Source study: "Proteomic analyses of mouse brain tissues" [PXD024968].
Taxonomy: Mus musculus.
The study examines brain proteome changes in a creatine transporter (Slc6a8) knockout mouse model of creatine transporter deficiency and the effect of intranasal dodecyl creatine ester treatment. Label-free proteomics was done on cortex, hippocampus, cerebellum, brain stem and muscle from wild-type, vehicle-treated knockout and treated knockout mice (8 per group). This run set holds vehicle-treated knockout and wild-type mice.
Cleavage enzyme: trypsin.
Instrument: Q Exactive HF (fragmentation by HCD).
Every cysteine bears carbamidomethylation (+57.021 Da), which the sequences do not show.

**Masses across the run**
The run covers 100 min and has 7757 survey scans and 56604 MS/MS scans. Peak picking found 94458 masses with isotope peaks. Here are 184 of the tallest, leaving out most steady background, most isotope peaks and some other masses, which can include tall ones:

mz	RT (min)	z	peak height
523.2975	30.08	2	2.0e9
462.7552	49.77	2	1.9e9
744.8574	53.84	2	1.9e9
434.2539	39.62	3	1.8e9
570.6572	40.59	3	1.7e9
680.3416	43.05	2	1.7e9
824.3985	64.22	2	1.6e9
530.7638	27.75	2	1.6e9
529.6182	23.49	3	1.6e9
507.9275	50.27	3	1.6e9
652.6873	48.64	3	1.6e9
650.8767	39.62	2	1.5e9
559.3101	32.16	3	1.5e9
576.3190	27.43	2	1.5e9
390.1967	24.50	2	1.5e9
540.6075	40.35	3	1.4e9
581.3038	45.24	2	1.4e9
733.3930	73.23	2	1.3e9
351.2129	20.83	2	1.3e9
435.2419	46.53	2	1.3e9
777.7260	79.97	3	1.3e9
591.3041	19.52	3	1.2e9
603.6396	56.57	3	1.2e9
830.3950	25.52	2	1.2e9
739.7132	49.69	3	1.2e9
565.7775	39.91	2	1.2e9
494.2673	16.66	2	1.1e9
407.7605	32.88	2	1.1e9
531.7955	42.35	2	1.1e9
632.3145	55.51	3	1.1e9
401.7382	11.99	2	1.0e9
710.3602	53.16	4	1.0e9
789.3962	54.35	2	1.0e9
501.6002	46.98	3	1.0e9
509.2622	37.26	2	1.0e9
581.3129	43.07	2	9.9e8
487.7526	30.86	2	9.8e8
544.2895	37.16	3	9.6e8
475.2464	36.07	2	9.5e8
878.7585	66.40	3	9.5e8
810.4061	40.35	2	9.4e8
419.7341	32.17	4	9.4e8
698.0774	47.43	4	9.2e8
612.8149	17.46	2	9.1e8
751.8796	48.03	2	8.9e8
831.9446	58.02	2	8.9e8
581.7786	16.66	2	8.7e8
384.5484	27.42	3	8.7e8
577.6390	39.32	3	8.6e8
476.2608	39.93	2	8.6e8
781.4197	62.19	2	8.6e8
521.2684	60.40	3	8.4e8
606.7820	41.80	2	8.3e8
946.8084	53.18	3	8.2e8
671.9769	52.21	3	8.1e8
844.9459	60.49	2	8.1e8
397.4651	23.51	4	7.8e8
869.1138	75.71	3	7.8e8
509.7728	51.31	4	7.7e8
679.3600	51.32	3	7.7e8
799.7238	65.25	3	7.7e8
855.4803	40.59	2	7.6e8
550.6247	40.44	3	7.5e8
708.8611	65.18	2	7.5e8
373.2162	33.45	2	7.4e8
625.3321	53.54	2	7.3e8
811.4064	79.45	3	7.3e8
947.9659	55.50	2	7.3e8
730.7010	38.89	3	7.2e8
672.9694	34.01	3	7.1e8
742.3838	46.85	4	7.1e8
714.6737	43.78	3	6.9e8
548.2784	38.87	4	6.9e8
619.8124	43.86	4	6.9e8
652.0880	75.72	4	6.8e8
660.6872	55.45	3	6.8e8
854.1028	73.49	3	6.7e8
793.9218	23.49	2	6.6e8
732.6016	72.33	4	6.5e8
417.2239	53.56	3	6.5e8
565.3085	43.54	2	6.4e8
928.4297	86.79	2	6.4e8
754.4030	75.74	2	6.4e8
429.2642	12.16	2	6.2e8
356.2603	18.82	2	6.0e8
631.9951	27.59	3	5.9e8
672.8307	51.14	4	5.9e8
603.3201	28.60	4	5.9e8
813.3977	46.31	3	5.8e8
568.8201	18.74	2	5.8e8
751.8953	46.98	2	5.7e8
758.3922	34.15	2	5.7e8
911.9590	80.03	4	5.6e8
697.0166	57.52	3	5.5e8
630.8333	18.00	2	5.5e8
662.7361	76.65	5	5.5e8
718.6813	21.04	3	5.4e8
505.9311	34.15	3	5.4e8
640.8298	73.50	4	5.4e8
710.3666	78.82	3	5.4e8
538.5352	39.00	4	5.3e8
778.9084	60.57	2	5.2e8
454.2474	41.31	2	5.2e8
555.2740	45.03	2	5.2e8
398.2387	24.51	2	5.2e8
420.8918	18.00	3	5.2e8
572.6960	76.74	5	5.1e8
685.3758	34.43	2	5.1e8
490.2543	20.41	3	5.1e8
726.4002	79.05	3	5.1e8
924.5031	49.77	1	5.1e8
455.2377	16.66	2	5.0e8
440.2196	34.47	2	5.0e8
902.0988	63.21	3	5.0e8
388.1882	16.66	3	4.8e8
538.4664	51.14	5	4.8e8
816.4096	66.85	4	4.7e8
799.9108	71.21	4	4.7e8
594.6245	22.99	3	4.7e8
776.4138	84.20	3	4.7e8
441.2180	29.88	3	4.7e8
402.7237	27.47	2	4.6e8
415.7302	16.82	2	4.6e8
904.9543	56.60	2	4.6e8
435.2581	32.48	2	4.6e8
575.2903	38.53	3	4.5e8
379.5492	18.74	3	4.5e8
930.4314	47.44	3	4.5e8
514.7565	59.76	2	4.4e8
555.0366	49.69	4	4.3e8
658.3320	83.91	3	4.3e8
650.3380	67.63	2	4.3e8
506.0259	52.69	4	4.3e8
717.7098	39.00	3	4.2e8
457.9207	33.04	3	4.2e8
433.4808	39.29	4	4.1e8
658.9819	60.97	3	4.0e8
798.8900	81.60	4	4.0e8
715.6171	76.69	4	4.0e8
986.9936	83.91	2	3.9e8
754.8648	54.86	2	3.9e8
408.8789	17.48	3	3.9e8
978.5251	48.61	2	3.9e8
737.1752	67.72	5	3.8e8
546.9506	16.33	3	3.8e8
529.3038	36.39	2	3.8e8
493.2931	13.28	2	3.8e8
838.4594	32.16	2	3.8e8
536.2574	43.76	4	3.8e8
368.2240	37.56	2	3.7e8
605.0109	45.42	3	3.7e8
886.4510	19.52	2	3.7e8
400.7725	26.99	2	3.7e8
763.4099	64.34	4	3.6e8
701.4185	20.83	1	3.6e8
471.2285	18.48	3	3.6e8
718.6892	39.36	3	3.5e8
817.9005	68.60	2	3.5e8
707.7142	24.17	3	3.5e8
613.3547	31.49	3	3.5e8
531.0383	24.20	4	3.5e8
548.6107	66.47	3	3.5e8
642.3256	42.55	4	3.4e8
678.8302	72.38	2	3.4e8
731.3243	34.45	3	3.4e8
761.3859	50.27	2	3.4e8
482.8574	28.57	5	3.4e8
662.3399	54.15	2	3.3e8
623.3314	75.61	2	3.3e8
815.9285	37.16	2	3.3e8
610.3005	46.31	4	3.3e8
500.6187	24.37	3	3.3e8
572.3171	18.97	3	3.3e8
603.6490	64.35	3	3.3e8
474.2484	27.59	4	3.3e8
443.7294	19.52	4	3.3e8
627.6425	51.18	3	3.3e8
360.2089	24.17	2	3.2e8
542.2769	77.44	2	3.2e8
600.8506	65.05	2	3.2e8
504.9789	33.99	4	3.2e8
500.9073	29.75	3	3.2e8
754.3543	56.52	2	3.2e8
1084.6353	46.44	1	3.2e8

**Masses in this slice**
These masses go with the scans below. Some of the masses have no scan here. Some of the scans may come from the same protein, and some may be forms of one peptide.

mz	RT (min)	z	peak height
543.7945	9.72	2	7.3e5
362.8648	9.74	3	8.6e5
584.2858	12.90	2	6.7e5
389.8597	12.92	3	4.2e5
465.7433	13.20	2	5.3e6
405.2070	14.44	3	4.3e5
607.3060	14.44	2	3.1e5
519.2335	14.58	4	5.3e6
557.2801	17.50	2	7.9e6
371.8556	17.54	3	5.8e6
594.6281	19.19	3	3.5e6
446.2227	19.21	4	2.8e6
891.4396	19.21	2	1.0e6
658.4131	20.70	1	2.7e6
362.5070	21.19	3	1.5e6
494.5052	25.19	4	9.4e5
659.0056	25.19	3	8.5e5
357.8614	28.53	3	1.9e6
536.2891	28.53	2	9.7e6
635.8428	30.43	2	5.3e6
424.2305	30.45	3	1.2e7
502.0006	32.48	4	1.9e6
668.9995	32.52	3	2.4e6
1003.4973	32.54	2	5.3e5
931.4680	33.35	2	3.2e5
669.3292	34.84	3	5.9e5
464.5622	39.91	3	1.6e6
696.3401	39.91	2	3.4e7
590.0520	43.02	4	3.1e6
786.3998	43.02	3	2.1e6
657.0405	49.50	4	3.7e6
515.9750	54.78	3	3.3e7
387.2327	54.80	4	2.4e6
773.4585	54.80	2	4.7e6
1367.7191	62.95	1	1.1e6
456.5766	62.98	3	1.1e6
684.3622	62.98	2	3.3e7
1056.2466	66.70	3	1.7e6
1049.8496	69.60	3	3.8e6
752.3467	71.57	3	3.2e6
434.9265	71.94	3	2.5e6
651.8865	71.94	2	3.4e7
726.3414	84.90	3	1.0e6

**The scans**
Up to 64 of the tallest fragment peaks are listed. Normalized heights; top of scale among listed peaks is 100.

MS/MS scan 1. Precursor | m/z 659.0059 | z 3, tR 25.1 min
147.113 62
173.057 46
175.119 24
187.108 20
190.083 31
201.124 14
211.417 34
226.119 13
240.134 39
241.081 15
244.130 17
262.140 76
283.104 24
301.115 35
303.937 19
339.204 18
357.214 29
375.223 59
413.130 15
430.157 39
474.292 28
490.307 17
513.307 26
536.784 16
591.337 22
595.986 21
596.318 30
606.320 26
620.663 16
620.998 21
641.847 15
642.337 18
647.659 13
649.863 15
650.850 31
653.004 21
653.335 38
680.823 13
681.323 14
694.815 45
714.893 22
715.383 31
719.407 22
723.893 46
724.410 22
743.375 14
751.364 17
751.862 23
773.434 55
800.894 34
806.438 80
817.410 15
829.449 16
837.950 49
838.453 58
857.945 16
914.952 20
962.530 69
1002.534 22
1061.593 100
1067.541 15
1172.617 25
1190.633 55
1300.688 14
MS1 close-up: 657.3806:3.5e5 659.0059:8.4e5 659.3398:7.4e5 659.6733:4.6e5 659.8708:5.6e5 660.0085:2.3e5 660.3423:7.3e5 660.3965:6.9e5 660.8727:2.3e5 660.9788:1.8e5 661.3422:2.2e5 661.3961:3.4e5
Fragment ions: 147.113: y1 +K, 262.140: y2 +D, 375.223: y3 +I, 474.292: y4 +V, 490.307: y8^2+, 591.337: y10^2+ +SD, 723.893: y12^2+ +QH, 773.434: y13^2+ +V, 837.950: y14^2+ +E, 620.663: y16^3+ +GQ, 173.057: b2 +DG, 301.115: b3 +Q, 430.157: b4 +E, 694.815: b12^2+, 751.364: b13^2+ +I, 800.894: b14^2+ +V, 914.952: b16^2+ +ID, 244.130: y2-H2O, 357.214: y3-H2O, 714.893: y12-H2O^2+, 715.383: y12-NH3^2+, 283.104: b3-H2O, 413.130: b4-NH3, 653.004: precursor-H2O^3+, 653.335: precursor-NH3^3+, 620.998: y16^3+ 13C, 751.862: b13^2+ 13C, 838.453: y14^2+ 13C
Match: DGQEVQHSDRVHIVIDK, probability 99%
From: Titin (Ttn, A2ASS6)

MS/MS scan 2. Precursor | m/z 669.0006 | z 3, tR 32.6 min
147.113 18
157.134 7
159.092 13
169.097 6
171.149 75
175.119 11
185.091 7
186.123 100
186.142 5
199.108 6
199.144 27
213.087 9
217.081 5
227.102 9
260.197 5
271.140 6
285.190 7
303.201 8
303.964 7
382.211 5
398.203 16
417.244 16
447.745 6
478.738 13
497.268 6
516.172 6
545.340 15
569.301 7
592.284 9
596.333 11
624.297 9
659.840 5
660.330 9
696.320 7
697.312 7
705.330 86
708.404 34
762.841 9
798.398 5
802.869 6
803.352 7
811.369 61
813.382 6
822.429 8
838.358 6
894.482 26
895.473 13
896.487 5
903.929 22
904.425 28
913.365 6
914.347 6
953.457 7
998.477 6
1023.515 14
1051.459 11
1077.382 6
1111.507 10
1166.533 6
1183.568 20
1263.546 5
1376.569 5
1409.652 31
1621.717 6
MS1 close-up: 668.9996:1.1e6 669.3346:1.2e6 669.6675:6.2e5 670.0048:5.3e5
Fragment ions: 147.113: y1 +K, 303.201: y3 +GV, 417.244: y4 +N, 545.340: y5 +K, 708.404: y6 +Y, 894.482: y7 +W, 447.745: y7^2+, 1023.515: y8 +E, 1183.568: y9 +C, 592.284: y9^2+, 1409.652: y11 +PE, 705.330: y11^2+, 762.841: y12^2+ +D, 1621.717: y13 +P, 811.369: y13^2+, 903.929: y15^2+ +GK, 953.457: y16^2+ +V, 199.144: b2 +VV, 596.333: b6, 822.429: b8 +PE, 1111.507: b10 +CE, 285.190: y3-H2O, 1166.533: y9-NH3, 696.320: y11-H2O^2+, 171.149: a2, 185.091: PD-CO internal, 186.123: GK internal, 199.108: PE-CO internal, 213.087: PD internal, 227.102: PE internal, 271.140: NGV internal, 398.203: GKPD internal, 516.172: PECE internal, 159.092: immonium W, 904.425: y15^2+ 13C
Match: VVGKPDPECEWYKNGVK, probability 99%
From: Titin (Ttn, A2ASS6)

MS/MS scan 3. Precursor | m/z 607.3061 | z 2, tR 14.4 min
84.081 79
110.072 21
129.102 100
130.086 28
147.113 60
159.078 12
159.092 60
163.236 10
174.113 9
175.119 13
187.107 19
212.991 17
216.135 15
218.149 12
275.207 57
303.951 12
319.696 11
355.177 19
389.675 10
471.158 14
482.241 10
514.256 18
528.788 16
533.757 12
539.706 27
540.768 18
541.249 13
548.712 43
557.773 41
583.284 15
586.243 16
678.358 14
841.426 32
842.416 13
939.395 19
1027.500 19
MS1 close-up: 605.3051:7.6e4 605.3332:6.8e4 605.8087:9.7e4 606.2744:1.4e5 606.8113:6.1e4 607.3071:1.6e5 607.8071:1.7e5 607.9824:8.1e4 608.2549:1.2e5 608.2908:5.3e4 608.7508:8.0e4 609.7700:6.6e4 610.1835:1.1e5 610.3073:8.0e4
Fragment ions: 147.113: y1 +K, 275.207: y2 +K, 678.358: y5 +CKD, 841.426: y6 +Y, 1027.500: y7 +W, 514.256: y7^2+, 557.773: y8^2+ +S, 187.107: b2 +VS, 939.395: b7, 129.102: y1-H2O, 130.086: y1-NH3, 355.177: b3-H2O, 84.081: immonium K-NH3, 159.092: immonium W
Match: VSWYCKDKK, probability 99%
From: Titin (Ttn, A2ASS6)

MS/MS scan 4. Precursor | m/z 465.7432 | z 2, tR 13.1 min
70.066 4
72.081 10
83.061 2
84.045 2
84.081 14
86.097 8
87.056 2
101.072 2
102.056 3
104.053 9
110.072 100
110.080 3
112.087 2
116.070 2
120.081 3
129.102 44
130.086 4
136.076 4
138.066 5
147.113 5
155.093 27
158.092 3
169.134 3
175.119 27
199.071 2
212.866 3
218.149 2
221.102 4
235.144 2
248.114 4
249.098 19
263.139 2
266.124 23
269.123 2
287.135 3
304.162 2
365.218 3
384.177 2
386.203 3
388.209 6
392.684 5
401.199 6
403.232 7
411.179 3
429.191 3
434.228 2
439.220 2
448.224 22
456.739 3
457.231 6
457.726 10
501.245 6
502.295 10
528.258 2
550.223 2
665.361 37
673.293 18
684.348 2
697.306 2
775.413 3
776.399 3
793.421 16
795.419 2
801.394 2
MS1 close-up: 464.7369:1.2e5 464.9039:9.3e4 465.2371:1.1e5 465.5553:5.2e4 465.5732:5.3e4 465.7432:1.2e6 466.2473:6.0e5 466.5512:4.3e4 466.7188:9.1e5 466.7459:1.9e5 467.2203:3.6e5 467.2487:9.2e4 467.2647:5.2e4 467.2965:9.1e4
Fragment ions: 175.119: y1 +R, 304.162: y2 +E, 403.232: y3 +V, 502.295: y4 +V, 665.361: y5 +Y, 793.421: y6 +Q, 266.124: b2 +HQ, 429.191: b3 +Y, 528.258: b4 +V, 158.092: y1-NH3, 287.135: y2-NH3, 386.203: y3-NH3, 775.413: y6-H2O, 776.399: y6-NH3, 388.209: y6-H2O^2+, 248.114: b2-H2O, 249.098: b2-NH3, 411.179: b3-H2O, 401.199: a3, 456.739: precursor-H2O^2+, 457.231: precursor-NH3^2+, 235.144: YV-CO internal, 263.139: YV internal, 72.081: immonium V, 84.045: immonium E-H2O, 101.072: immonium Q, 102.056: immonium E, 110.072: immonium H, 112.087: immonium R-NH3, 136.076: immonium Y
Match: HQYVVER, probability 99%
From: Titin (Ttn, A2ASS6)

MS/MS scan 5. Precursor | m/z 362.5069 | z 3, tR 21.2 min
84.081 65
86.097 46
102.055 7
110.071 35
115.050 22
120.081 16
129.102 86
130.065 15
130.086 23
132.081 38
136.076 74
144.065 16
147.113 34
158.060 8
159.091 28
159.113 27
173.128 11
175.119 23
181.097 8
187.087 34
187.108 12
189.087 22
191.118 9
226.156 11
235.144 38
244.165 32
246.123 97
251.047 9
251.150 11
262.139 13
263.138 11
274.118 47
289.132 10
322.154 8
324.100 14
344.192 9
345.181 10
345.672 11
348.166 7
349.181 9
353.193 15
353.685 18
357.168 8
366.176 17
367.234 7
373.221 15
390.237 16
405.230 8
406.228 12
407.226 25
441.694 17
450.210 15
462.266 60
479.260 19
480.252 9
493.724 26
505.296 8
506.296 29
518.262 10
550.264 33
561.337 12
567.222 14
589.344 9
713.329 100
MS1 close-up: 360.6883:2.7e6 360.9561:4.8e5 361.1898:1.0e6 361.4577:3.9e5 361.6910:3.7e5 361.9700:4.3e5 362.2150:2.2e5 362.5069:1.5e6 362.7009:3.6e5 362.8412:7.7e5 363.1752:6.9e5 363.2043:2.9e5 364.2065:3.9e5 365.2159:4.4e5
Relative to scan 3, this peptide measures about 128.10 Da lighter. Shared peaks include scan 3's b2 and y1. Shifted by that mass, divided by the ion's charge: that scan's y5 to 550.264 (y4 here), y6 to 713.329 (y5 here), y7^2+ to 450.210 (y6^2+ here), y8^2+ to 493.724 (y7^2+ here).
Fragment ions: 147.113: y1 +K, 262.139: y2 +D, 390.237: y3 +K, 550.264: y4 +C, 713.329: y5 +Y, 357.168: y5^2+, 450.210: y6^2+ +W, 493.724: y7^2+ +S, 187.108: b2 +VS, 129.102: y1-H2O, 130.086: y1-NH3, 348.166: y5-H2O^2+, 441.694: y6-NH3^2+, 159.113: a2, 567.222: YCKD internal, 84.081: immonium K-NH3, 136.076: immonium Y, 159.091: immonium W
Match: VSWYCKDK, probability 99%
From: Titin (Ttn, A2ASS6)

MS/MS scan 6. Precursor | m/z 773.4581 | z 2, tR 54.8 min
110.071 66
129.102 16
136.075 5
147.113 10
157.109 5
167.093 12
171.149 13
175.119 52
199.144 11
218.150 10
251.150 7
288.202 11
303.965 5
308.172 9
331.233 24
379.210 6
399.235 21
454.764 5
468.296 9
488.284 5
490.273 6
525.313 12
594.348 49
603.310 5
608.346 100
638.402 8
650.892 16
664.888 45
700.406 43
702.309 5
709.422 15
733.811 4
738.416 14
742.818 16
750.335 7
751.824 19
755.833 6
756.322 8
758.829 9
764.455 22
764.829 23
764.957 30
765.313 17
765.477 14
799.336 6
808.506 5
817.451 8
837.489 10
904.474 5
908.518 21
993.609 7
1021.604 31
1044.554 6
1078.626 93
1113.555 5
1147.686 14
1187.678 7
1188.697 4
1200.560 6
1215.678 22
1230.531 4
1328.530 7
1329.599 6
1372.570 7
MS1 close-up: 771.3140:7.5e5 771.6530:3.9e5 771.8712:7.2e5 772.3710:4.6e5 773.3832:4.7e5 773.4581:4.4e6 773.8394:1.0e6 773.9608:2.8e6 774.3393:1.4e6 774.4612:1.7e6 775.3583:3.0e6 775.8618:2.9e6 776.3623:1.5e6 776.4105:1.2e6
Fragment ions: 147.113: y1 +K, 218.150: y2 +A, 331.233: y3 +L, 468.296: y4 +H, 525.313: y5 +G, 638.402: y6 +L, 808.506: y8 +VA, 1147.686: y11 +PLE, 399.235: b3 +RIE, 738.416: b6 +PLE, 837.489: b7 +V, 908.518: b8 +A, 454.764: b8^2+, 1021.604: b9 +L, 1078.626: b10 +G, 1215.678: b11 +H, 608.346: b11^2+, 664.888: b12^2+ +L, 700.406: b13^2+ +A, 129.102: y1-H2O, 993.609: a9, 764.455: precursor-H2O^2+, 251.150: HL internal, 308.172: LGH internal, 379.210: ALGH internal, 110.071: immonium H, 764.957: precursor-H2O^2+ 13C
Match: RIEPLEVALGHLAK, probability 99%
From: Titin (Ttn, A2ASS6)

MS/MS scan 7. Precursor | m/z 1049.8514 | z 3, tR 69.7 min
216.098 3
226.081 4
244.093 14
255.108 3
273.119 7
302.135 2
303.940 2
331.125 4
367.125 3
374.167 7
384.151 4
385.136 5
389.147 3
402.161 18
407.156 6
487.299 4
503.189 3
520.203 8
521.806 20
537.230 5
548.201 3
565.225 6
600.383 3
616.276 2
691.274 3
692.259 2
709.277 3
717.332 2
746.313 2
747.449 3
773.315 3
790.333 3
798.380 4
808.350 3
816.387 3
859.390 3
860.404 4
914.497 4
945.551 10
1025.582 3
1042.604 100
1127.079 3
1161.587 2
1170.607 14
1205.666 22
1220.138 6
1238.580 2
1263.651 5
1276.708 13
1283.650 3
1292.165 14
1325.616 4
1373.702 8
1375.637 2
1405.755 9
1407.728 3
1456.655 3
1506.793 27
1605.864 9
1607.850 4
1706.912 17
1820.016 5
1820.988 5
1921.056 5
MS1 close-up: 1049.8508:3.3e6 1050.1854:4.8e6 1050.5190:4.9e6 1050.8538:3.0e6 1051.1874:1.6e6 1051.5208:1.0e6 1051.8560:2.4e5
Fragment ions: 487.299: y4, 600.383: y5 +L, 747.449: y6 +F, 945.551: y8 +PT, 1042.604: y9 +P, 521.806: y9^2+, 1205.666: y10 +Y, 1276.708: y11 +A, 1405.755: y12 +E, 1506.793: y13 +T, 1605.864: y14 +V, 1706.912: y15 +T, 1820.016: y16 +L, 1921.056: y17 +T, 1127.079: y20^2+ +CTA, 1170.607: y21^2+ +S, 1220.138: y22^2+ +V, 1263.651: y23^2+ +S, 1292.165: y24^2+ +G, 1373.702: y25^2+ +Y, 273.119: b3 +ASN, 402.161: b4 +E, 565.225: b5 +Y, 709.277: b7 +GS, 808.350: b8 +V, 1025.582: y9-NH3, 1161.587: y21-H2O^2+, 1283.650: y24-NH3^2+, 255.108: b3-H2O, 384.151: b4-H2O, 385.136: b4-NH3, 548.201: b5-NH3, 691.274: b7-H2O, 692.259: b7-NH3, 790.333: b8-H2O, 374.167: a4, 537.230: a5, 216.098: NE-CO internal, 226.081: NE-H2O internal, 244.093: NE internal, 302.135: TEA internal, 331.125: SNE internal, 389.147: NEY-H2O internal, 407.156: NEY internal
Match: ASNEYGSVSCTATLTVTEAYPPTFLSRPK, probability 99%
From: Titin (Ttn, A2ASS6)

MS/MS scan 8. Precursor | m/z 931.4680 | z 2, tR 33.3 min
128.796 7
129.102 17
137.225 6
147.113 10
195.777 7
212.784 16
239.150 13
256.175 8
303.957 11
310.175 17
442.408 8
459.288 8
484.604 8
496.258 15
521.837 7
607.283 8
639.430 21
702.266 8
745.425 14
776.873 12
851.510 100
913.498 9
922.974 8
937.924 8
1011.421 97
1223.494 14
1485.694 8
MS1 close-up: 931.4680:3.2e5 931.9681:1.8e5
Fragment ions: 147.113: y1 +K, 310.175: y2 +Y, 496.258: y3 +W, 1011.421: y7, 1223.494: y9 +PD, 256.175: b2 +VR, 639.430: b6, 851.510: b8 +PD, 776.873: b13^2+, 129.102: y1-H2O, 607.283: y4-H2O, 239.150: b2-NH3
Match: VRVVGKPDPECEWYK, probability 90%
From: Titin (Ttn, A2ASS6)

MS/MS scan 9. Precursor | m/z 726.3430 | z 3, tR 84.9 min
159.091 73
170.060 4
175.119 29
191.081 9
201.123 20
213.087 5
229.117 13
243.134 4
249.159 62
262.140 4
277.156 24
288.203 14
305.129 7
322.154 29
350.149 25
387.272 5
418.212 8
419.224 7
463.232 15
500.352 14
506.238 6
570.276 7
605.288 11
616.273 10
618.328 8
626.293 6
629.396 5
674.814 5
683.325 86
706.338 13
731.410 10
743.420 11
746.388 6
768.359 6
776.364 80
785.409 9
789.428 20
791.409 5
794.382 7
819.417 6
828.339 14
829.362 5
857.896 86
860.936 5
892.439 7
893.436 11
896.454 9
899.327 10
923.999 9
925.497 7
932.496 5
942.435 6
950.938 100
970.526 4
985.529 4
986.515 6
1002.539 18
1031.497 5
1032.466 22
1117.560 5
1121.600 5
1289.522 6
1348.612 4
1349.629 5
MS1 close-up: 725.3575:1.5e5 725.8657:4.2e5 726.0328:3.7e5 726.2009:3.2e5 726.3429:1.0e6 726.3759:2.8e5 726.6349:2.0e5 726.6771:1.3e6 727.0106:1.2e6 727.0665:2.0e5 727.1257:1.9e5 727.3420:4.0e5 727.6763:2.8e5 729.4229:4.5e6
Fragment ions: 175.119: y1 +R, 288.203: y2 +I, 387.272: y3 +V, 500.352: y4 +L, 629.396: y5 +E, 789.428: y6 +C, 1002.539: y8 +NV, 570.276: y9^2+ +D[Cation:Na], 683.325: y11^2+ +PE, 776.364: y12^2+ +W, 857.896: y13^2+ +Y, 950.938: y14^2+ +W, 1032.466: y15^2+ +Y, 277.156: b2 +IY, 463.232: b3 +W, 626.293: b4 +Y, 1289.522: b9, 1348.612: y11-NH3, 674.814: y11-NH3^2+, 249.159: a2, 243.134: EL internal, 322.154: YW-CO internal, 350.149: YW internal, 159.091: immonium W
Match: IYWYWPEDNVCELVIR with a sodium ion in place of a proton (+21.982 Da) (unlocalised), probability 90%
From: Titin (Ttn, A2ASS6)

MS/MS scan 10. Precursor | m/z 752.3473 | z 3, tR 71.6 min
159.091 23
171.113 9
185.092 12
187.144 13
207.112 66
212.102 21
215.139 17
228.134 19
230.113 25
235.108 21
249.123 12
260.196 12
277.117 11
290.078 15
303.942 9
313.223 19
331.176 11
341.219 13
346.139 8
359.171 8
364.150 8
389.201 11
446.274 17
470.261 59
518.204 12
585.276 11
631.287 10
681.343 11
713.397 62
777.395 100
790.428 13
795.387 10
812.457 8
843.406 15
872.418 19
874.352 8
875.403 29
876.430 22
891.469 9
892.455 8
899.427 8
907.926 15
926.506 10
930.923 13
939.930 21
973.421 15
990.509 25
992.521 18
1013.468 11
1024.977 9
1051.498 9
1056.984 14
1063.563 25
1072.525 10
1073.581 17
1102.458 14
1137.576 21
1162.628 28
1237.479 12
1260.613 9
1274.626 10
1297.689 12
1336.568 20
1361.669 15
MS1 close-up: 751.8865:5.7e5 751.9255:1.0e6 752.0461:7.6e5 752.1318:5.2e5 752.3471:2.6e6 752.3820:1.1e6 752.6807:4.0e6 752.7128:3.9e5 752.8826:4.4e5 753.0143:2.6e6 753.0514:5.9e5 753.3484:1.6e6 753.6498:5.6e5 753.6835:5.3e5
Fragment ions: 260.196: y2 +LK, 446.274: y3 +W, 777.395: y6 +PSM[Oxidation], 389.201: y6^2+, 990.509: y8 +NV, 1137.576: y9 +F, 1274.626: y10 +H, 1361.669: y11 +S, 681.343: y11^2+, 795.387: y13^2+ +EV, 875.403: y14^2+ +C, 939.930: y15^2+ +E, 1013.468: y16^2+ +F, 1056.984: y17^2+ +S, 230.113: b3 +AAS, 713.397: y6-CH4SO, 926.506: y8-CH4SO, 1073.581: y9-CH4SO, 843.406: y14-CH4SO^2+, 907.926: y15-CH4SO^2+, 930.923: y15-H2O^2+, 1024.977: y17-CH4SO^2+, 212.102: b3-H2O, 359.171: b4-H2O, 346.139: SFE-H2O internal, 364.150: SFE internal, 518.204: PSM[Oxidation]W internal, 631.287: PSM[Oxidation]WL internal, 159.091: immonium W
Match: AASFECEVSHFNVPSM[Oxidation]WLK, probability 99%
From: Titin (Ttn, A2ASS6)
Probable co-eluting peptide: AVGIVATTGVSTEIGK/2 at m/z 751.92, with 171.113: b2, 228.134: b3, 341.219: b4, 790.428: y8, 992.521: y10, 1063.563: y11, 1162.628: y12

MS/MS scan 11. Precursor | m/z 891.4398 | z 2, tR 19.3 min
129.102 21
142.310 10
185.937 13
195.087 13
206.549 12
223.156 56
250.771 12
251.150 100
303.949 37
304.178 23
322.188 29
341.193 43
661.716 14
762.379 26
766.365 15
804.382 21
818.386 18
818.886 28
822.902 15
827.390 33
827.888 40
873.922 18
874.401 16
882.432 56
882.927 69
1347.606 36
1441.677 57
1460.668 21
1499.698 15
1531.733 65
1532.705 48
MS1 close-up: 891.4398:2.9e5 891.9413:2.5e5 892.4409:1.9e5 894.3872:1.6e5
Fragment ions: 341.193: y3 +GHK, 1347.606: y12, 1460.668: y13 +L, 1531.733: y14 +A, 766.365: y14^2+, 822.902: y15^2+ +L, 251.150: b2 +HL, 322.188: b3 +A, 1441.677: b13, 818.386: b15^2+ +GH, 129.102: y1-H2O, 304.178: b3-H2O, 223.156: a2, 882.432: precursor-H2O^2+, 882.927: precursor-NH3^2+, 195.087: GH internal, 818.886: b15^2+ 13C
Match: HLALSNNFRGESDGHK, probability 90%
From: Titin (Ttn, A2ASS6)

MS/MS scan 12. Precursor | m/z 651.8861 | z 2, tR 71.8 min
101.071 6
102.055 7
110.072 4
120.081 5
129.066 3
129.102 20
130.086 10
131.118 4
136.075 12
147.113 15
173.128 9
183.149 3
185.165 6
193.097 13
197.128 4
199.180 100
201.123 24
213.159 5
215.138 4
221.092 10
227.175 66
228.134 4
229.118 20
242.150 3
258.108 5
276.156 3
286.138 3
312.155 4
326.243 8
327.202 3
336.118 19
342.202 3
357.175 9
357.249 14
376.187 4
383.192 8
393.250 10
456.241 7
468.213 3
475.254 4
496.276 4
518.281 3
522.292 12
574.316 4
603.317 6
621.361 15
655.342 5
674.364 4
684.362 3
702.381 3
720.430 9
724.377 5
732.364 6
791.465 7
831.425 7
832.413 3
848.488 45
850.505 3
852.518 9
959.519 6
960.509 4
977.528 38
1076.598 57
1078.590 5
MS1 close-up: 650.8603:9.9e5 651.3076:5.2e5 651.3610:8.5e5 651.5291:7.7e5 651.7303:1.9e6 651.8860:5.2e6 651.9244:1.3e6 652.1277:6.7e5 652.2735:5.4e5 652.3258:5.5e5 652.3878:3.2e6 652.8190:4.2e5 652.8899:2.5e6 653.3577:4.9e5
Fragment ions: 147.113: y1 +K, 393.250: y3 +FV, 522.292: y4 +E, 621.361: y5 +V, 720.430: y6 +V, 791.465: y7 +A, 848.488: y8 +G, 977.528: y9 +E, 1076.598: y10 +V, 227.175: b2 +LI, 326.243: b3 +V, 129.102: y1-H2O, 130.086: y1-NH3, 959.519: y9-H2O, 960.509: y9-NH3, 199.180: a2, 101.071: GA-CO internal, 129.066: GA internal, 185.165: IV-CO internal, 201.123: VE-CO internal, 213.159: IV internal, 228.134: GAV internal, 229.118: VE internal, 258.108: EGA internal, 286.138: VEG internal, 327.202: GAVV internal, 342.202: IVE internal, 357.175: VEGA internal, 376.187: VEF internal, 475.254: VVEF internal, 102.055: immonium E, 120.081: immonium F
Match: LIVEGAVVEFVK, probability 99%
From: Titin (Ttn, A2ASS6)

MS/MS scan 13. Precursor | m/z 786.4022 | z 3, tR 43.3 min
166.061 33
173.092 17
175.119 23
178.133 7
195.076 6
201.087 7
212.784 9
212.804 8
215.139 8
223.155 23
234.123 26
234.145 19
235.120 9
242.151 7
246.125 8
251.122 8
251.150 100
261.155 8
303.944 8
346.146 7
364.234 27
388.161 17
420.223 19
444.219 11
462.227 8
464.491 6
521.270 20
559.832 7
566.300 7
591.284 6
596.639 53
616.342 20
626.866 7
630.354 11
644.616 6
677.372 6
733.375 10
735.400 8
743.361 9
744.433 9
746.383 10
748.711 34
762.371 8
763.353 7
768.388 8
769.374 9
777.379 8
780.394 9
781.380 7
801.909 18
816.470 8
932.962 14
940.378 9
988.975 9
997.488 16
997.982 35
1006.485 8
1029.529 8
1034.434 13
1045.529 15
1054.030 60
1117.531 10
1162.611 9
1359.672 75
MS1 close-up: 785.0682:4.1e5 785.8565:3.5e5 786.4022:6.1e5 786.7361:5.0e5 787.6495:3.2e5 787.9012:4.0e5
Fragment ions: 234.145: y2 +SK, 420.223: y3 +W, 521.270: y4 +T, 735.400: y6 +TI, 559.832: y9^2+ +RKV, 932.962: y15^2+, 997.488: y16^2+ +E, 1054.030: y17^2+ +L, 748.711: y18^3+ +H, 251.150: b2 +IH, 364.234: b3 +L, 781.380: b6 +ECQ, 762.371: b12^2+, 616.342: y5-H2O, 816.470: y7-H2O, 988.975: y16-NH3^2+, 1045.529: y17-NH3^2+, 763.353: b6-H2O, 223.155: a2, 780.394: precursor-H2O^3+, 997.982: y16^2+ 13C
Match: IHLECQVDEDRKVTITWSK, probability 99%
From: Titin (Ttn, A2ASS6)

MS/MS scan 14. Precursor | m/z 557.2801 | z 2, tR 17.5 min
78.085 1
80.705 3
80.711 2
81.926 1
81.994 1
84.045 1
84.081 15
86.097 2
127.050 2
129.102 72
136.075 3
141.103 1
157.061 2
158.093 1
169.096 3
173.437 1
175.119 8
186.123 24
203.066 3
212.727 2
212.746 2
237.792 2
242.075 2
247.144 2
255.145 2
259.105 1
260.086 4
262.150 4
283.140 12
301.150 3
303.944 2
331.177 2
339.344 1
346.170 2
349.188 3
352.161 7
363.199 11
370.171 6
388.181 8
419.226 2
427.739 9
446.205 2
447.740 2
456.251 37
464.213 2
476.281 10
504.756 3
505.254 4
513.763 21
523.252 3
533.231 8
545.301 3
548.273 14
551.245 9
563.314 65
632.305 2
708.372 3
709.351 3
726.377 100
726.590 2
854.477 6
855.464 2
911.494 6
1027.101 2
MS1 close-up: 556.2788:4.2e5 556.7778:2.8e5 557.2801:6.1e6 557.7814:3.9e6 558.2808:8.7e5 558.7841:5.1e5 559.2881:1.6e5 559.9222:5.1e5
Fragment ions: 175.119: y1 +R, 262.150: y2 +S, 363.199: y3 +T, 476.281: y4 +I, 563.314: y5 +S, 726.377: y6 +Y, 854.477: y7 +K, 427.739: y7^2+, 911.494: y8 +G, 456.251: y8^2+, 513.763: y9^2+ +N[Deamidated], 203.066: b2 +SN[Deamidated], 260.086: b3 +G, 388.181: b4 +K, 551.245: b5 +Y, 158.093: y1-NH3, 346.170: y3-NH3, 545.301: y5-H2O, 708.372: y6-H2O, 709.351: y6-NH3, 419.226: y7-NH3^2+, 447.740: y8-NH3^2+, 504.756: y9-H2O^2+, 505.254: y9-NH3^2+, 242.075: b3-H2O, 370.171: b4-H2O, 533.231: b5-H2O, 523.252: a5, 548.273: precursor-H2O^2+, 186.123: GK internal, 301.150: N[Deamidated]GK internal, 349.188: GKY internal, 464.213: N[Deamidated]GKY internal, 84.081: immonium K-NH3, 86.097: immonium L/I, 136.075: immonium Y
Match: SN[Deamidated]GKYSITSR, probability 99%
From: Titin (Ttn, A2ASS6)

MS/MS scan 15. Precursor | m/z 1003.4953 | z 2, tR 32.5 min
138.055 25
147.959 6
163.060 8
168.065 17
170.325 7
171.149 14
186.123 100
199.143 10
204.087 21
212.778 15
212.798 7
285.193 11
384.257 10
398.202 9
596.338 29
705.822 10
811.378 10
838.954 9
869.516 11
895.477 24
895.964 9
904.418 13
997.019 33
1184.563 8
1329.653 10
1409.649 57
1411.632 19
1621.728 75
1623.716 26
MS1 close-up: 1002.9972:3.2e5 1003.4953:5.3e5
Fragment ions: 1409.649: y11, 1621.728: y13 +PD, 811.378: y13^2+, 199.143: b2 +VV, 384.257: b4 +GK, 596.338: b6 +PD, 285.193: y3-H2O, 171.149: a2, 398.202: GKPD internal
Match: VVGKPDPECEWYKNGVK with an M+1 precursor, probability 60%
From: Titin (Ttn, A2ASS6), if the peptide is right

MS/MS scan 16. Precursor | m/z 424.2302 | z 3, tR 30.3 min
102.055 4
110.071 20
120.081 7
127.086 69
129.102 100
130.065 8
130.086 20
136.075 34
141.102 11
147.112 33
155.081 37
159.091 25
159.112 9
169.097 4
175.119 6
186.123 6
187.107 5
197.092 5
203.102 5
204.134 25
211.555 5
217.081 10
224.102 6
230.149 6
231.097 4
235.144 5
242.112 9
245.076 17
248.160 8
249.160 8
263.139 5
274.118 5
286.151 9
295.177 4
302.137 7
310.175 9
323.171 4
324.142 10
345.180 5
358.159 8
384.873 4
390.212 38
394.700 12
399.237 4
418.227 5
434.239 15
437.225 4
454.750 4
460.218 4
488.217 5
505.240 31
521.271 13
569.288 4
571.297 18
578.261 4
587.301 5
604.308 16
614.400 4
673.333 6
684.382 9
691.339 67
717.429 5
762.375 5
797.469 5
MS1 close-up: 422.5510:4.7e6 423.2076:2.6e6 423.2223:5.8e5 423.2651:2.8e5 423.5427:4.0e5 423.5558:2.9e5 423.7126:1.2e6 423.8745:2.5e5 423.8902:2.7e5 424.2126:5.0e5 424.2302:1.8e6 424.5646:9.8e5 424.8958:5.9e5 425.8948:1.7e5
Fragment ions: 147.112: y1 +K, 248.160: y2 +T, 434.239: y3 +W, 571.297: y4 +H, 286.151: y4^2+, 684.382: y5 +L, 797.469: y6 +L, 399.237: y6^2+, 521.271: y8^2+ +DE, 230.149: b2 +TK, 345.180: b3 +D, 587.301: b5 +EL, 129.102: y1-H2O, 130.086: y1-NH3, 454.750: y7-H2O^2+, 569.288: b5-H2O, 418.227: precursor-H2O^3+, 358.159: DEL internal, 102.055: immonium E, 110.071: immonium H, 159.091: immonium W
Match: TKDELLHWTK, probability 99%
From: Titin (Ttn, A2ASS6)

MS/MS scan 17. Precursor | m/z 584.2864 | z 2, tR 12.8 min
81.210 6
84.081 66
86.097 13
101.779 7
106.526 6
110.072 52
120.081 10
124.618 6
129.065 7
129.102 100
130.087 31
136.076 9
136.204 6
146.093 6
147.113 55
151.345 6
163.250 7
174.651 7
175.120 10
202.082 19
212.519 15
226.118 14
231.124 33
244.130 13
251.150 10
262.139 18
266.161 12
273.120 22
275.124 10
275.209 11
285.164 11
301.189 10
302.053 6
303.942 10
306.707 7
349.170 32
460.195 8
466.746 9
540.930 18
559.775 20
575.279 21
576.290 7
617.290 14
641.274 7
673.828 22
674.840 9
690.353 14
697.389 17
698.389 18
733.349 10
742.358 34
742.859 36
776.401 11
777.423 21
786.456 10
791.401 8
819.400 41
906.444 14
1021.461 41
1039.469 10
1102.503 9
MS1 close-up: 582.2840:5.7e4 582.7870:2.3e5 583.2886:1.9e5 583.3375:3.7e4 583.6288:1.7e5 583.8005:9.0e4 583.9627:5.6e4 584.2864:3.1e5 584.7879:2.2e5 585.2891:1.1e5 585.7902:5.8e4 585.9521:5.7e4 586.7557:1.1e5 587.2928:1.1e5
Fragment ions: 147.113: y1 +K, 262.139: y2 +D, 349.170: y3 +S, 641.274: y5 +YE, 129.065: b2 +AG, 285.164: b3 +R, 690.353: b6 +EIY, 819.400: b7 +E, 906.444: b8 +S, 1021.461: b9 +D, 129.102: y1-H2O, 130.087: y1-NH3, 244.130: y2-H2O, 460.195: y4-H2O, 791.401: a7, 575.279: precursor-H2O^2+, 84.081: immonium K-NH3, 86.097: immonium L/I, 136.076: immonium Y
Match: AGREIYESDK, probability 99%
From: Titin (Ttn, A2ASS6)

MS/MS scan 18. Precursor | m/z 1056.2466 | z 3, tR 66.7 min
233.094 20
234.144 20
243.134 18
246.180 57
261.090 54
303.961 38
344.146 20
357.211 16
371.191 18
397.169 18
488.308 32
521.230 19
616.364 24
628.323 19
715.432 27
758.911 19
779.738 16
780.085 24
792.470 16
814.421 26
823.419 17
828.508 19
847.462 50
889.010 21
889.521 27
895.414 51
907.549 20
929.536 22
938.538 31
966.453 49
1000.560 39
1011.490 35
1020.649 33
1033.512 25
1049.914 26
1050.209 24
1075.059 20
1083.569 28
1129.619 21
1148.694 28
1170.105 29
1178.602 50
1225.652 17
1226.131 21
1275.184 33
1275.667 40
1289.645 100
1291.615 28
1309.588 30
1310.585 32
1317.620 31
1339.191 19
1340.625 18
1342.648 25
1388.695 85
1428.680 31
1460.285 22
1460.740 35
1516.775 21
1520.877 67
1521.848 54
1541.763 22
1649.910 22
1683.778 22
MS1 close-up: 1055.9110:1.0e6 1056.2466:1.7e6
Fragment ions: 246.180: y2 +VK, 488.308: y4 +LE, 616.364: y5 +Q, 715.432: y6 +V, 828.508: y7 +I, 1000.560: y9 +GD, 1129.619: y10 +E, 1289.645: y11 +C, 1388.695: y12 +V, 1516.775: y13 +K, 758.911: y13^2+, 907.549: b8, 1020.649: b9 +L, 1148.694: b10 +Q, 1520.877: b14, 889.010: b16^2+ +QK, 938.538: b17^2+ +V, 1225.652: b22^2+, 1275.184: b23^2+ +V, 1339.191: b24^2+ +Q, 1460.285: b26^2+ +LE, 357.211: y3-H2O, 814.421: y14-NH3^2+, 929.536: b17-H2O^2+, 1049.914: precursor-NH3^3+, 243.134: LE internal, 371.191: QLE internal
Match: MKPRPIAILQGLSDQKVCEGDIVQLEVK with an M+2 precursor, probability 99%
From: Titin (Ttn, A2ASS6)

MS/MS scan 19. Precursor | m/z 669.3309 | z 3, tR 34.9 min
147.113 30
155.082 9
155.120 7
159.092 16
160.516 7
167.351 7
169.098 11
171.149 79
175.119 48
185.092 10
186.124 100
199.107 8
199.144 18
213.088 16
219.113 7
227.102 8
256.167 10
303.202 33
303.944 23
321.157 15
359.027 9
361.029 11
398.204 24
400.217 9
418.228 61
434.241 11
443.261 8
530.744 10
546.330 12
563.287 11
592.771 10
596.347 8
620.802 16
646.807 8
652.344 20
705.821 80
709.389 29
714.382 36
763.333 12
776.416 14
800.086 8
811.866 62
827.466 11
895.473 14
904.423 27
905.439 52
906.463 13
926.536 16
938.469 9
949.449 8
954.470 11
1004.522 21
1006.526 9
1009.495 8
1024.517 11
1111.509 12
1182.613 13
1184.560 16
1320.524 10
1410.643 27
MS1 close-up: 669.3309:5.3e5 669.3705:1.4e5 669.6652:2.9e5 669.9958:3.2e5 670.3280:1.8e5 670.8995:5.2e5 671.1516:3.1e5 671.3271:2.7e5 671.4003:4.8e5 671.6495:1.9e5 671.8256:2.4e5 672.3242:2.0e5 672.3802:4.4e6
Against scan 2, the neutral mass is about 0.99 Da heavier. Shared peaks include scan 2's b2, b6, b10, y1 and y3. Shifted by that mass: scan 2's y4 to 418.228, y5 to 546.330, y6 to 709.389, y7 to 895.473, y8 to 1024.517.
Fragment ions: 147.113: y1 +K, 303.202: y3 +GV, 418.228: y4 +N[Deamidated], 546.330: y5 +K, 709.389: y6 +Y, 895.473: y7 +W, 1024.517: y8 +E, 1184.560: y9 +C, 592.771: y9^2+, 1410.643: y11 +PE, 705.821: y11^2+, 763.333: y12^2+ +D, 811.866: y13^2+ +P, 904.423: y15^2+ +GK, 199.144: b2 +VV, 256.167: b3 +G, 596.347: b6 +KPD, 1111.509: b10, 400.217: y4-H2O, 171.149: a2, 185.092: PD-CO internal, 186.124: GK internal, 199.107: PE-CO internal, 213.088: PD internal, 227.102: PE internal, 398.204: GKPD internal, 159.092: immonium W
Match: VVGKPDPECEWYKN[Deamidated]GVK, probability 99%
From: Titin (Ttn, A2ASS6)

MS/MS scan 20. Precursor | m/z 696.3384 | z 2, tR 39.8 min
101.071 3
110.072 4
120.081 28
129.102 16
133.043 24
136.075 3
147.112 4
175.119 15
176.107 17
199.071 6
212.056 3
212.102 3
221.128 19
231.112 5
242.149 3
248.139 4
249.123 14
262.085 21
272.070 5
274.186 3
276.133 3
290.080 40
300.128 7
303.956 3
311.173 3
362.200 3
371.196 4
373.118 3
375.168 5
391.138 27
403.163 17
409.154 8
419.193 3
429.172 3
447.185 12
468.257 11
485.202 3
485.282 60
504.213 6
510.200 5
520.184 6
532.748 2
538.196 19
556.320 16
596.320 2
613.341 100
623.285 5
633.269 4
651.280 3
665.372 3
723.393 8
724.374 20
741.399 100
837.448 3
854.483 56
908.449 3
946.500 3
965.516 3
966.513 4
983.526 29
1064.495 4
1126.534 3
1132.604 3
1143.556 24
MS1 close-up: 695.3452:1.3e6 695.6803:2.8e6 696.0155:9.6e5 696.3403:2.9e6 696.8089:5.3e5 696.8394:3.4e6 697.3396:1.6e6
Fragment ions: 175.119: y1 +R, 274.186: y2 +V, 485.282: y4 +PN, 556.320: y5 +A, 613.341: y6 +G, 741.399: y7 +Q, 854.483: y8 +I, 983.526: y9 +E, 1143.556: y10 +C, 249.123: b2 +FT, 409.154: b3 +C, 538.196: b4 +E, 651.280: b5 +I, 468.257: y4-NH3, 596.320: y6-NH3, 724.374: y7-NH3, 837.448: y8-NH3, 965.516: y9-H2O, 1126.534: y10-NH3, 231.112: b2-H2O, 391.138: b3-H2O, 520.184: b4-H2O, 633.269: b5-H2O, 221.128: a2, 510.200: a4, 623.285: a5, 212.102: PN internal, 242.149: IQ internal, 262.085: TC internal, 272.070: CE-H2O internal, 290.080: CE internal, 311.173: PNV internal, 403.163: CEI internal, 504.213: TCEI internal, 101.071: immonium Q, 120.081: immonium F, 133.043: immonium C(cam)
Match: FTCEIQGAPNVR, probability 99%
From: Titin (Ttn, A2ASS6)

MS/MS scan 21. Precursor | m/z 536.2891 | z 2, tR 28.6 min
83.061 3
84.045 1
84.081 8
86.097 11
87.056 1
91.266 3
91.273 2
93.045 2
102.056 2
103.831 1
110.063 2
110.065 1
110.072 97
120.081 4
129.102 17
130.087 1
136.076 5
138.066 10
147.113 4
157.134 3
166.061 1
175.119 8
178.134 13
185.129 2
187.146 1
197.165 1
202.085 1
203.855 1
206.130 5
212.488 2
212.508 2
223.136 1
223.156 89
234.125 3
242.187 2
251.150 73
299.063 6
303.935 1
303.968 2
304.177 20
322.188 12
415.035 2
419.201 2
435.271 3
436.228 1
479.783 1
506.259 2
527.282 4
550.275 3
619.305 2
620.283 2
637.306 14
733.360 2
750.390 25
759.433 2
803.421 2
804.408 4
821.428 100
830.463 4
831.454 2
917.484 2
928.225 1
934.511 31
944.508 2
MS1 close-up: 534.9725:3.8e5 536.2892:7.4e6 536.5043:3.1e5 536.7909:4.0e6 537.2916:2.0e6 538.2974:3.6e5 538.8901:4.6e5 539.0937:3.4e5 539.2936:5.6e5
Relative to scan 11, the neutral mass is about 710.30 Da lighter. Recurring here: that scan's b2 and b3. Shifted by that mass: that scan's y12 to 637.306 (y5 here), y14 to 821.428 (y7 here).
Fragment ions: 175.119: y1 +R, 436.228: y3 +NF, 550.275: y4 +N, 637.306: y5 +S, 821.428: y7 +AL, 934.511: y8 +L, 251.150: b2 +HL, 322.188: b3 +A, 435.271: b4 +L, 750.390: b7 +SNN, 419.201: y3-NH3, 620.283: y5-NH3, 803.421: y7-H2O, 804.408: y7-NH3, 917.484: y8-NH3, 304.177: b3-H2O, 733.360: b7-NH3, 223.156: a2, 527.282: precursor-H2O^2+, 157.134: LA-CO internal, 185.129: LA internal, 86.097: immonium L/I, 87.056: immonium N, 110.072: immonium H, 120.081: immonium F
Match: HLALSNNFR, probability 99%
From: Titin (Ttn, A2ASS6)

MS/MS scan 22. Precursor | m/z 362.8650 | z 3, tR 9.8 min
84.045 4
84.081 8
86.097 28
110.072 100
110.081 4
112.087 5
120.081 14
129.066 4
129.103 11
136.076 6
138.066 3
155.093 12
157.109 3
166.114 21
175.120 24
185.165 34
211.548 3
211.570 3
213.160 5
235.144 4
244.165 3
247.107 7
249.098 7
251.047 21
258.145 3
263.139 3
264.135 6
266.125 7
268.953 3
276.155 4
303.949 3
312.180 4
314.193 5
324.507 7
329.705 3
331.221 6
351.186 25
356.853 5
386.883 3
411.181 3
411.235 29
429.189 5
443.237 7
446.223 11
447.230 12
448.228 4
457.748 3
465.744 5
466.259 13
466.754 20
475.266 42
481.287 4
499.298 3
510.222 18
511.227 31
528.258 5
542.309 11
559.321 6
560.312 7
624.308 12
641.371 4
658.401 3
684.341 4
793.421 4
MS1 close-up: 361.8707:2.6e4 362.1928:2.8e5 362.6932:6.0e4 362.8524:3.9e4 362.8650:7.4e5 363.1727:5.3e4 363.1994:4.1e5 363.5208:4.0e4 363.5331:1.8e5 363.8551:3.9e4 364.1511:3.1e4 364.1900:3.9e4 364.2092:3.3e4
Compared with scan 4, the neutral mass is about 156.10 Da heavier. Shared peaks include that scan's b2, b3, b4 and y1. Shifted by that mass: that scan's y4 to 658.401 (y5 here).
Fragment ions: 175.120: y1 +R, 331.221: y2 +R, 166.114: y2^2+, 658.401: y5 +VVE, 329.705: y5^2+, 411.235: y6^2+ +Y, 475.266: y7^2+ +Q, 266.125: b2 +HQ, 429.189: b3 +Y, 528.258: b4 +V, 157.109: y1-H2O, 314.193: y2-NH3, 443.237: y3-NH3, 542.309: y4-NH3, 641.371: y5-NH3, 466.259: y7-H2O^2+, 466.754: y7-NH3^2+, 249.098: b2-NH3, 411.181: b3-H2O, 511.227: b4-NH3, 448.228: b7-NH3^2+, 235.144: YV-CO internal, 263.139: YV internal, 84.045: immonium E-H2O, 110.072: immonium H, 112.087: immonium R-NH3, 136.076: immonium Y
Match: HQYVVERR, probability 99%
From: Titin (Ttn, A2ASS6)

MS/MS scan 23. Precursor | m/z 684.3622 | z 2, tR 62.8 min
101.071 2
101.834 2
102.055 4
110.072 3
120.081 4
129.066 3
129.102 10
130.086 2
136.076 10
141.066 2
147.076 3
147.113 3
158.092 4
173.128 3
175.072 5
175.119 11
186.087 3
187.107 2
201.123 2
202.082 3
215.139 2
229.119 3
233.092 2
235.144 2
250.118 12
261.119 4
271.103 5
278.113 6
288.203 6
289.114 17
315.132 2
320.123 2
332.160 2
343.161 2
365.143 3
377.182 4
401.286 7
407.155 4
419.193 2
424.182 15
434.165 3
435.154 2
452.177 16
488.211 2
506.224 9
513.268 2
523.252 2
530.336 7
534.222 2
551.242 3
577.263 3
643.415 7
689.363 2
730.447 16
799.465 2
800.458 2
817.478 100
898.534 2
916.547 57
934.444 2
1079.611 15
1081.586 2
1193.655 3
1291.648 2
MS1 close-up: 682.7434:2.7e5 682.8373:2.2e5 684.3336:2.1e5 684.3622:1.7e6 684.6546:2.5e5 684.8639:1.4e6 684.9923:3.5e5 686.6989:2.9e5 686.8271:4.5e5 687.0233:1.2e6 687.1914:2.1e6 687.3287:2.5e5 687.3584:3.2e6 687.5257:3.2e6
Fragment ions: 175.119: y1 +R, 288.203: y2 +L, 401.286: y3 +I, 530.336: y4 +E, 643.415: y5 +L, 730.447: y6 +S, 817.478: y7 +S, 916.547: y8 +V, 1079.611: y9 +Y, 1193.655: y10 +N, 175.072: b2 +SS, 289.114: b3 +N, 452.177: b4 +Y, 551.242: b5 +V, 158.092: y1-NH3, 799.465: y7-H2O, 800.458: y7-NH3, 898.534: y8-H2O, 271.103: b3-H2O, 434.165: b4-H2O, 435.154: b4-NH3, 534.222: b5-NH3, 147.076: a2, 261.119: a3, 424.182: a4, 523.252: a5, 173.128: SL-CO internal, 187.107: VS internal, 201.123: SL internal, 202.082: SN internal, 250.118: NY-CO internal, 278.113: NY internal, 365.143: SNY internal, 377.182: NYV internal, 102.055: immonium E, 136.076: immonium Y
Match: SSNYVSSLEILR, probability 99%
From: Titin (Ttn, A2ASS6)

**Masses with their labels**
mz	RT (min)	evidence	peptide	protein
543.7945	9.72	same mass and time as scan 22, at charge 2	HQYVVERR	Ttn
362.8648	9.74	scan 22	HQYVVERR	Ttn
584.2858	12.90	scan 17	AGREIYESDK	Ttn
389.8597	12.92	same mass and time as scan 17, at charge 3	AGREIYESDK	Ttn
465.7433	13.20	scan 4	HQYVVER	Ttn
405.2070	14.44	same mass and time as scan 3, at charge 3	VSWYCKDKK	Ttn
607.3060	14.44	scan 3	VSWYCKDKK	Ttn
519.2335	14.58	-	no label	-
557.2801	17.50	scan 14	SN[Deamidated]GKYSITSR	Ttn
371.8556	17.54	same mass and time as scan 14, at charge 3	SN[Deamidated]GKYSITSR	Ttn
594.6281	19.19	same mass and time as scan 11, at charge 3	HLALSNNFRGESDGHK	Ttn
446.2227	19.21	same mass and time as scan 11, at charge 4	HLALSNNFRGESDGHK	Ttn
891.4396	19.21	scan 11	HLALSNNFRGESDGHK	Ttn
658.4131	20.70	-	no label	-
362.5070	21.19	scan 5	VSWYCKDK	Ttn
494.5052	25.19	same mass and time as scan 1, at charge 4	DGQEVQHSDRVHIVIDK	Ttn
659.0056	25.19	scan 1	DGQEVQHSDRVHIVIDK	Ttn
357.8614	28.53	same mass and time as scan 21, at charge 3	HLALSNNFR	Ttn
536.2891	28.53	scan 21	HLALSNNFR	Ttn
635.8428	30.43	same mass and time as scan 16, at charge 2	TKDELLHWTK	Ttn
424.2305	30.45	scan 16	TKDELLHWTK	Ttn
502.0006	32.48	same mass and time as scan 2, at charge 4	VVGKPDPECEWYKNGVK	Ttn
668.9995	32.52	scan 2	VVGKPDPECEWYKNGVK	Ttn
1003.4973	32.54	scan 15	VVGKPDPECEWYKNGVK with an M+1 precursor (uncertain)	Ttn, if the peptide is right
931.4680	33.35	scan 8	VRVVGKPDPECEWYK	Ttn
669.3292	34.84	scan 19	VVGKPDPECEWYKN[Deamidated]GVK	Ttn
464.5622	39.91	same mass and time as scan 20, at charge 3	FTCEIQGAPNVR	Ttn
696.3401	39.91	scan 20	FTCEIQGAPNVR	Ttn
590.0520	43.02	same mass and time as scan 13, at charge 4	IHLECQVDEDRKVTITWSK	Ttn
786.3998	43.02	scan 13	IHLECQVDEDRKVTITWSK	Ttn
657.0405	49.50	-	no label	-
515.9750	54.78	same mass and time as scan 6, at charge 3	RIEPLEVALGHLAK	Ttn
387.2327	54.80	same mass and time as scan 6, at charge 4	RIEPLEVALGHLAK	Ttn
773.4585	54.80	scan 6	RIEPLEVALGHLAK	Ttn
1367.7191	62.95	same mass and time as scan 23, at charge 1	SSNYVSSLEILR	Ttn
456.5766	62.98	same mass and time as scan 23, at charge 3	SSNYVSSLEILR	Ttn
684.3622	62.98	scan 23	SSNYVSSLEILR	Ttn
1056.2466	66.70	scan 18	MKPRPIAILQGLSDQKVCEGDIVQLEVK with an M+2 precursor	Ttn
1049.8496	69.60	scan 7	ASNEYGSVSCTATLTVTEAYPPTFLSRPK	Ttn
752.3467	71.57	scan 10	AASFECEVSHFNVPSM[Oxidation]WLK	Ttn
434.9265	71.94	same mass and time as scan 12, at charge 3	LIVEGAVVEFVK	Ttn
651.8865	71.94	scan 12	LIVEGAVVEFVK	Ttn
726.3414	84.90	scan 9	IYWYWPEDNVCELVIR and a sodium ion in place of a proton (+21.982 Da), position not fixed by the fragments	Ttn

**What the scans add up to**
- Scans 1, 2, 3, 4, 5, 6, 7, 8, 9, 10, 11, 12, 13, 14, 16, 17, 18, 19, 20, 21, 22 and 23: 21 peptides of Titin (Ttn, A2ASS6). These scans cover residues 2040-2049, 2105-2123, 2130-2145, 2266-2277, 2314-2323, 2357-2384, 2397-2413, 2664-2679, 2904-2922, 3200-3207, 3381-3389, 4349-4374, 4380-4389, 4394-4405, 4418-4446 and 4549-4567 of its 35213 residues. Scan 15 may belong here too.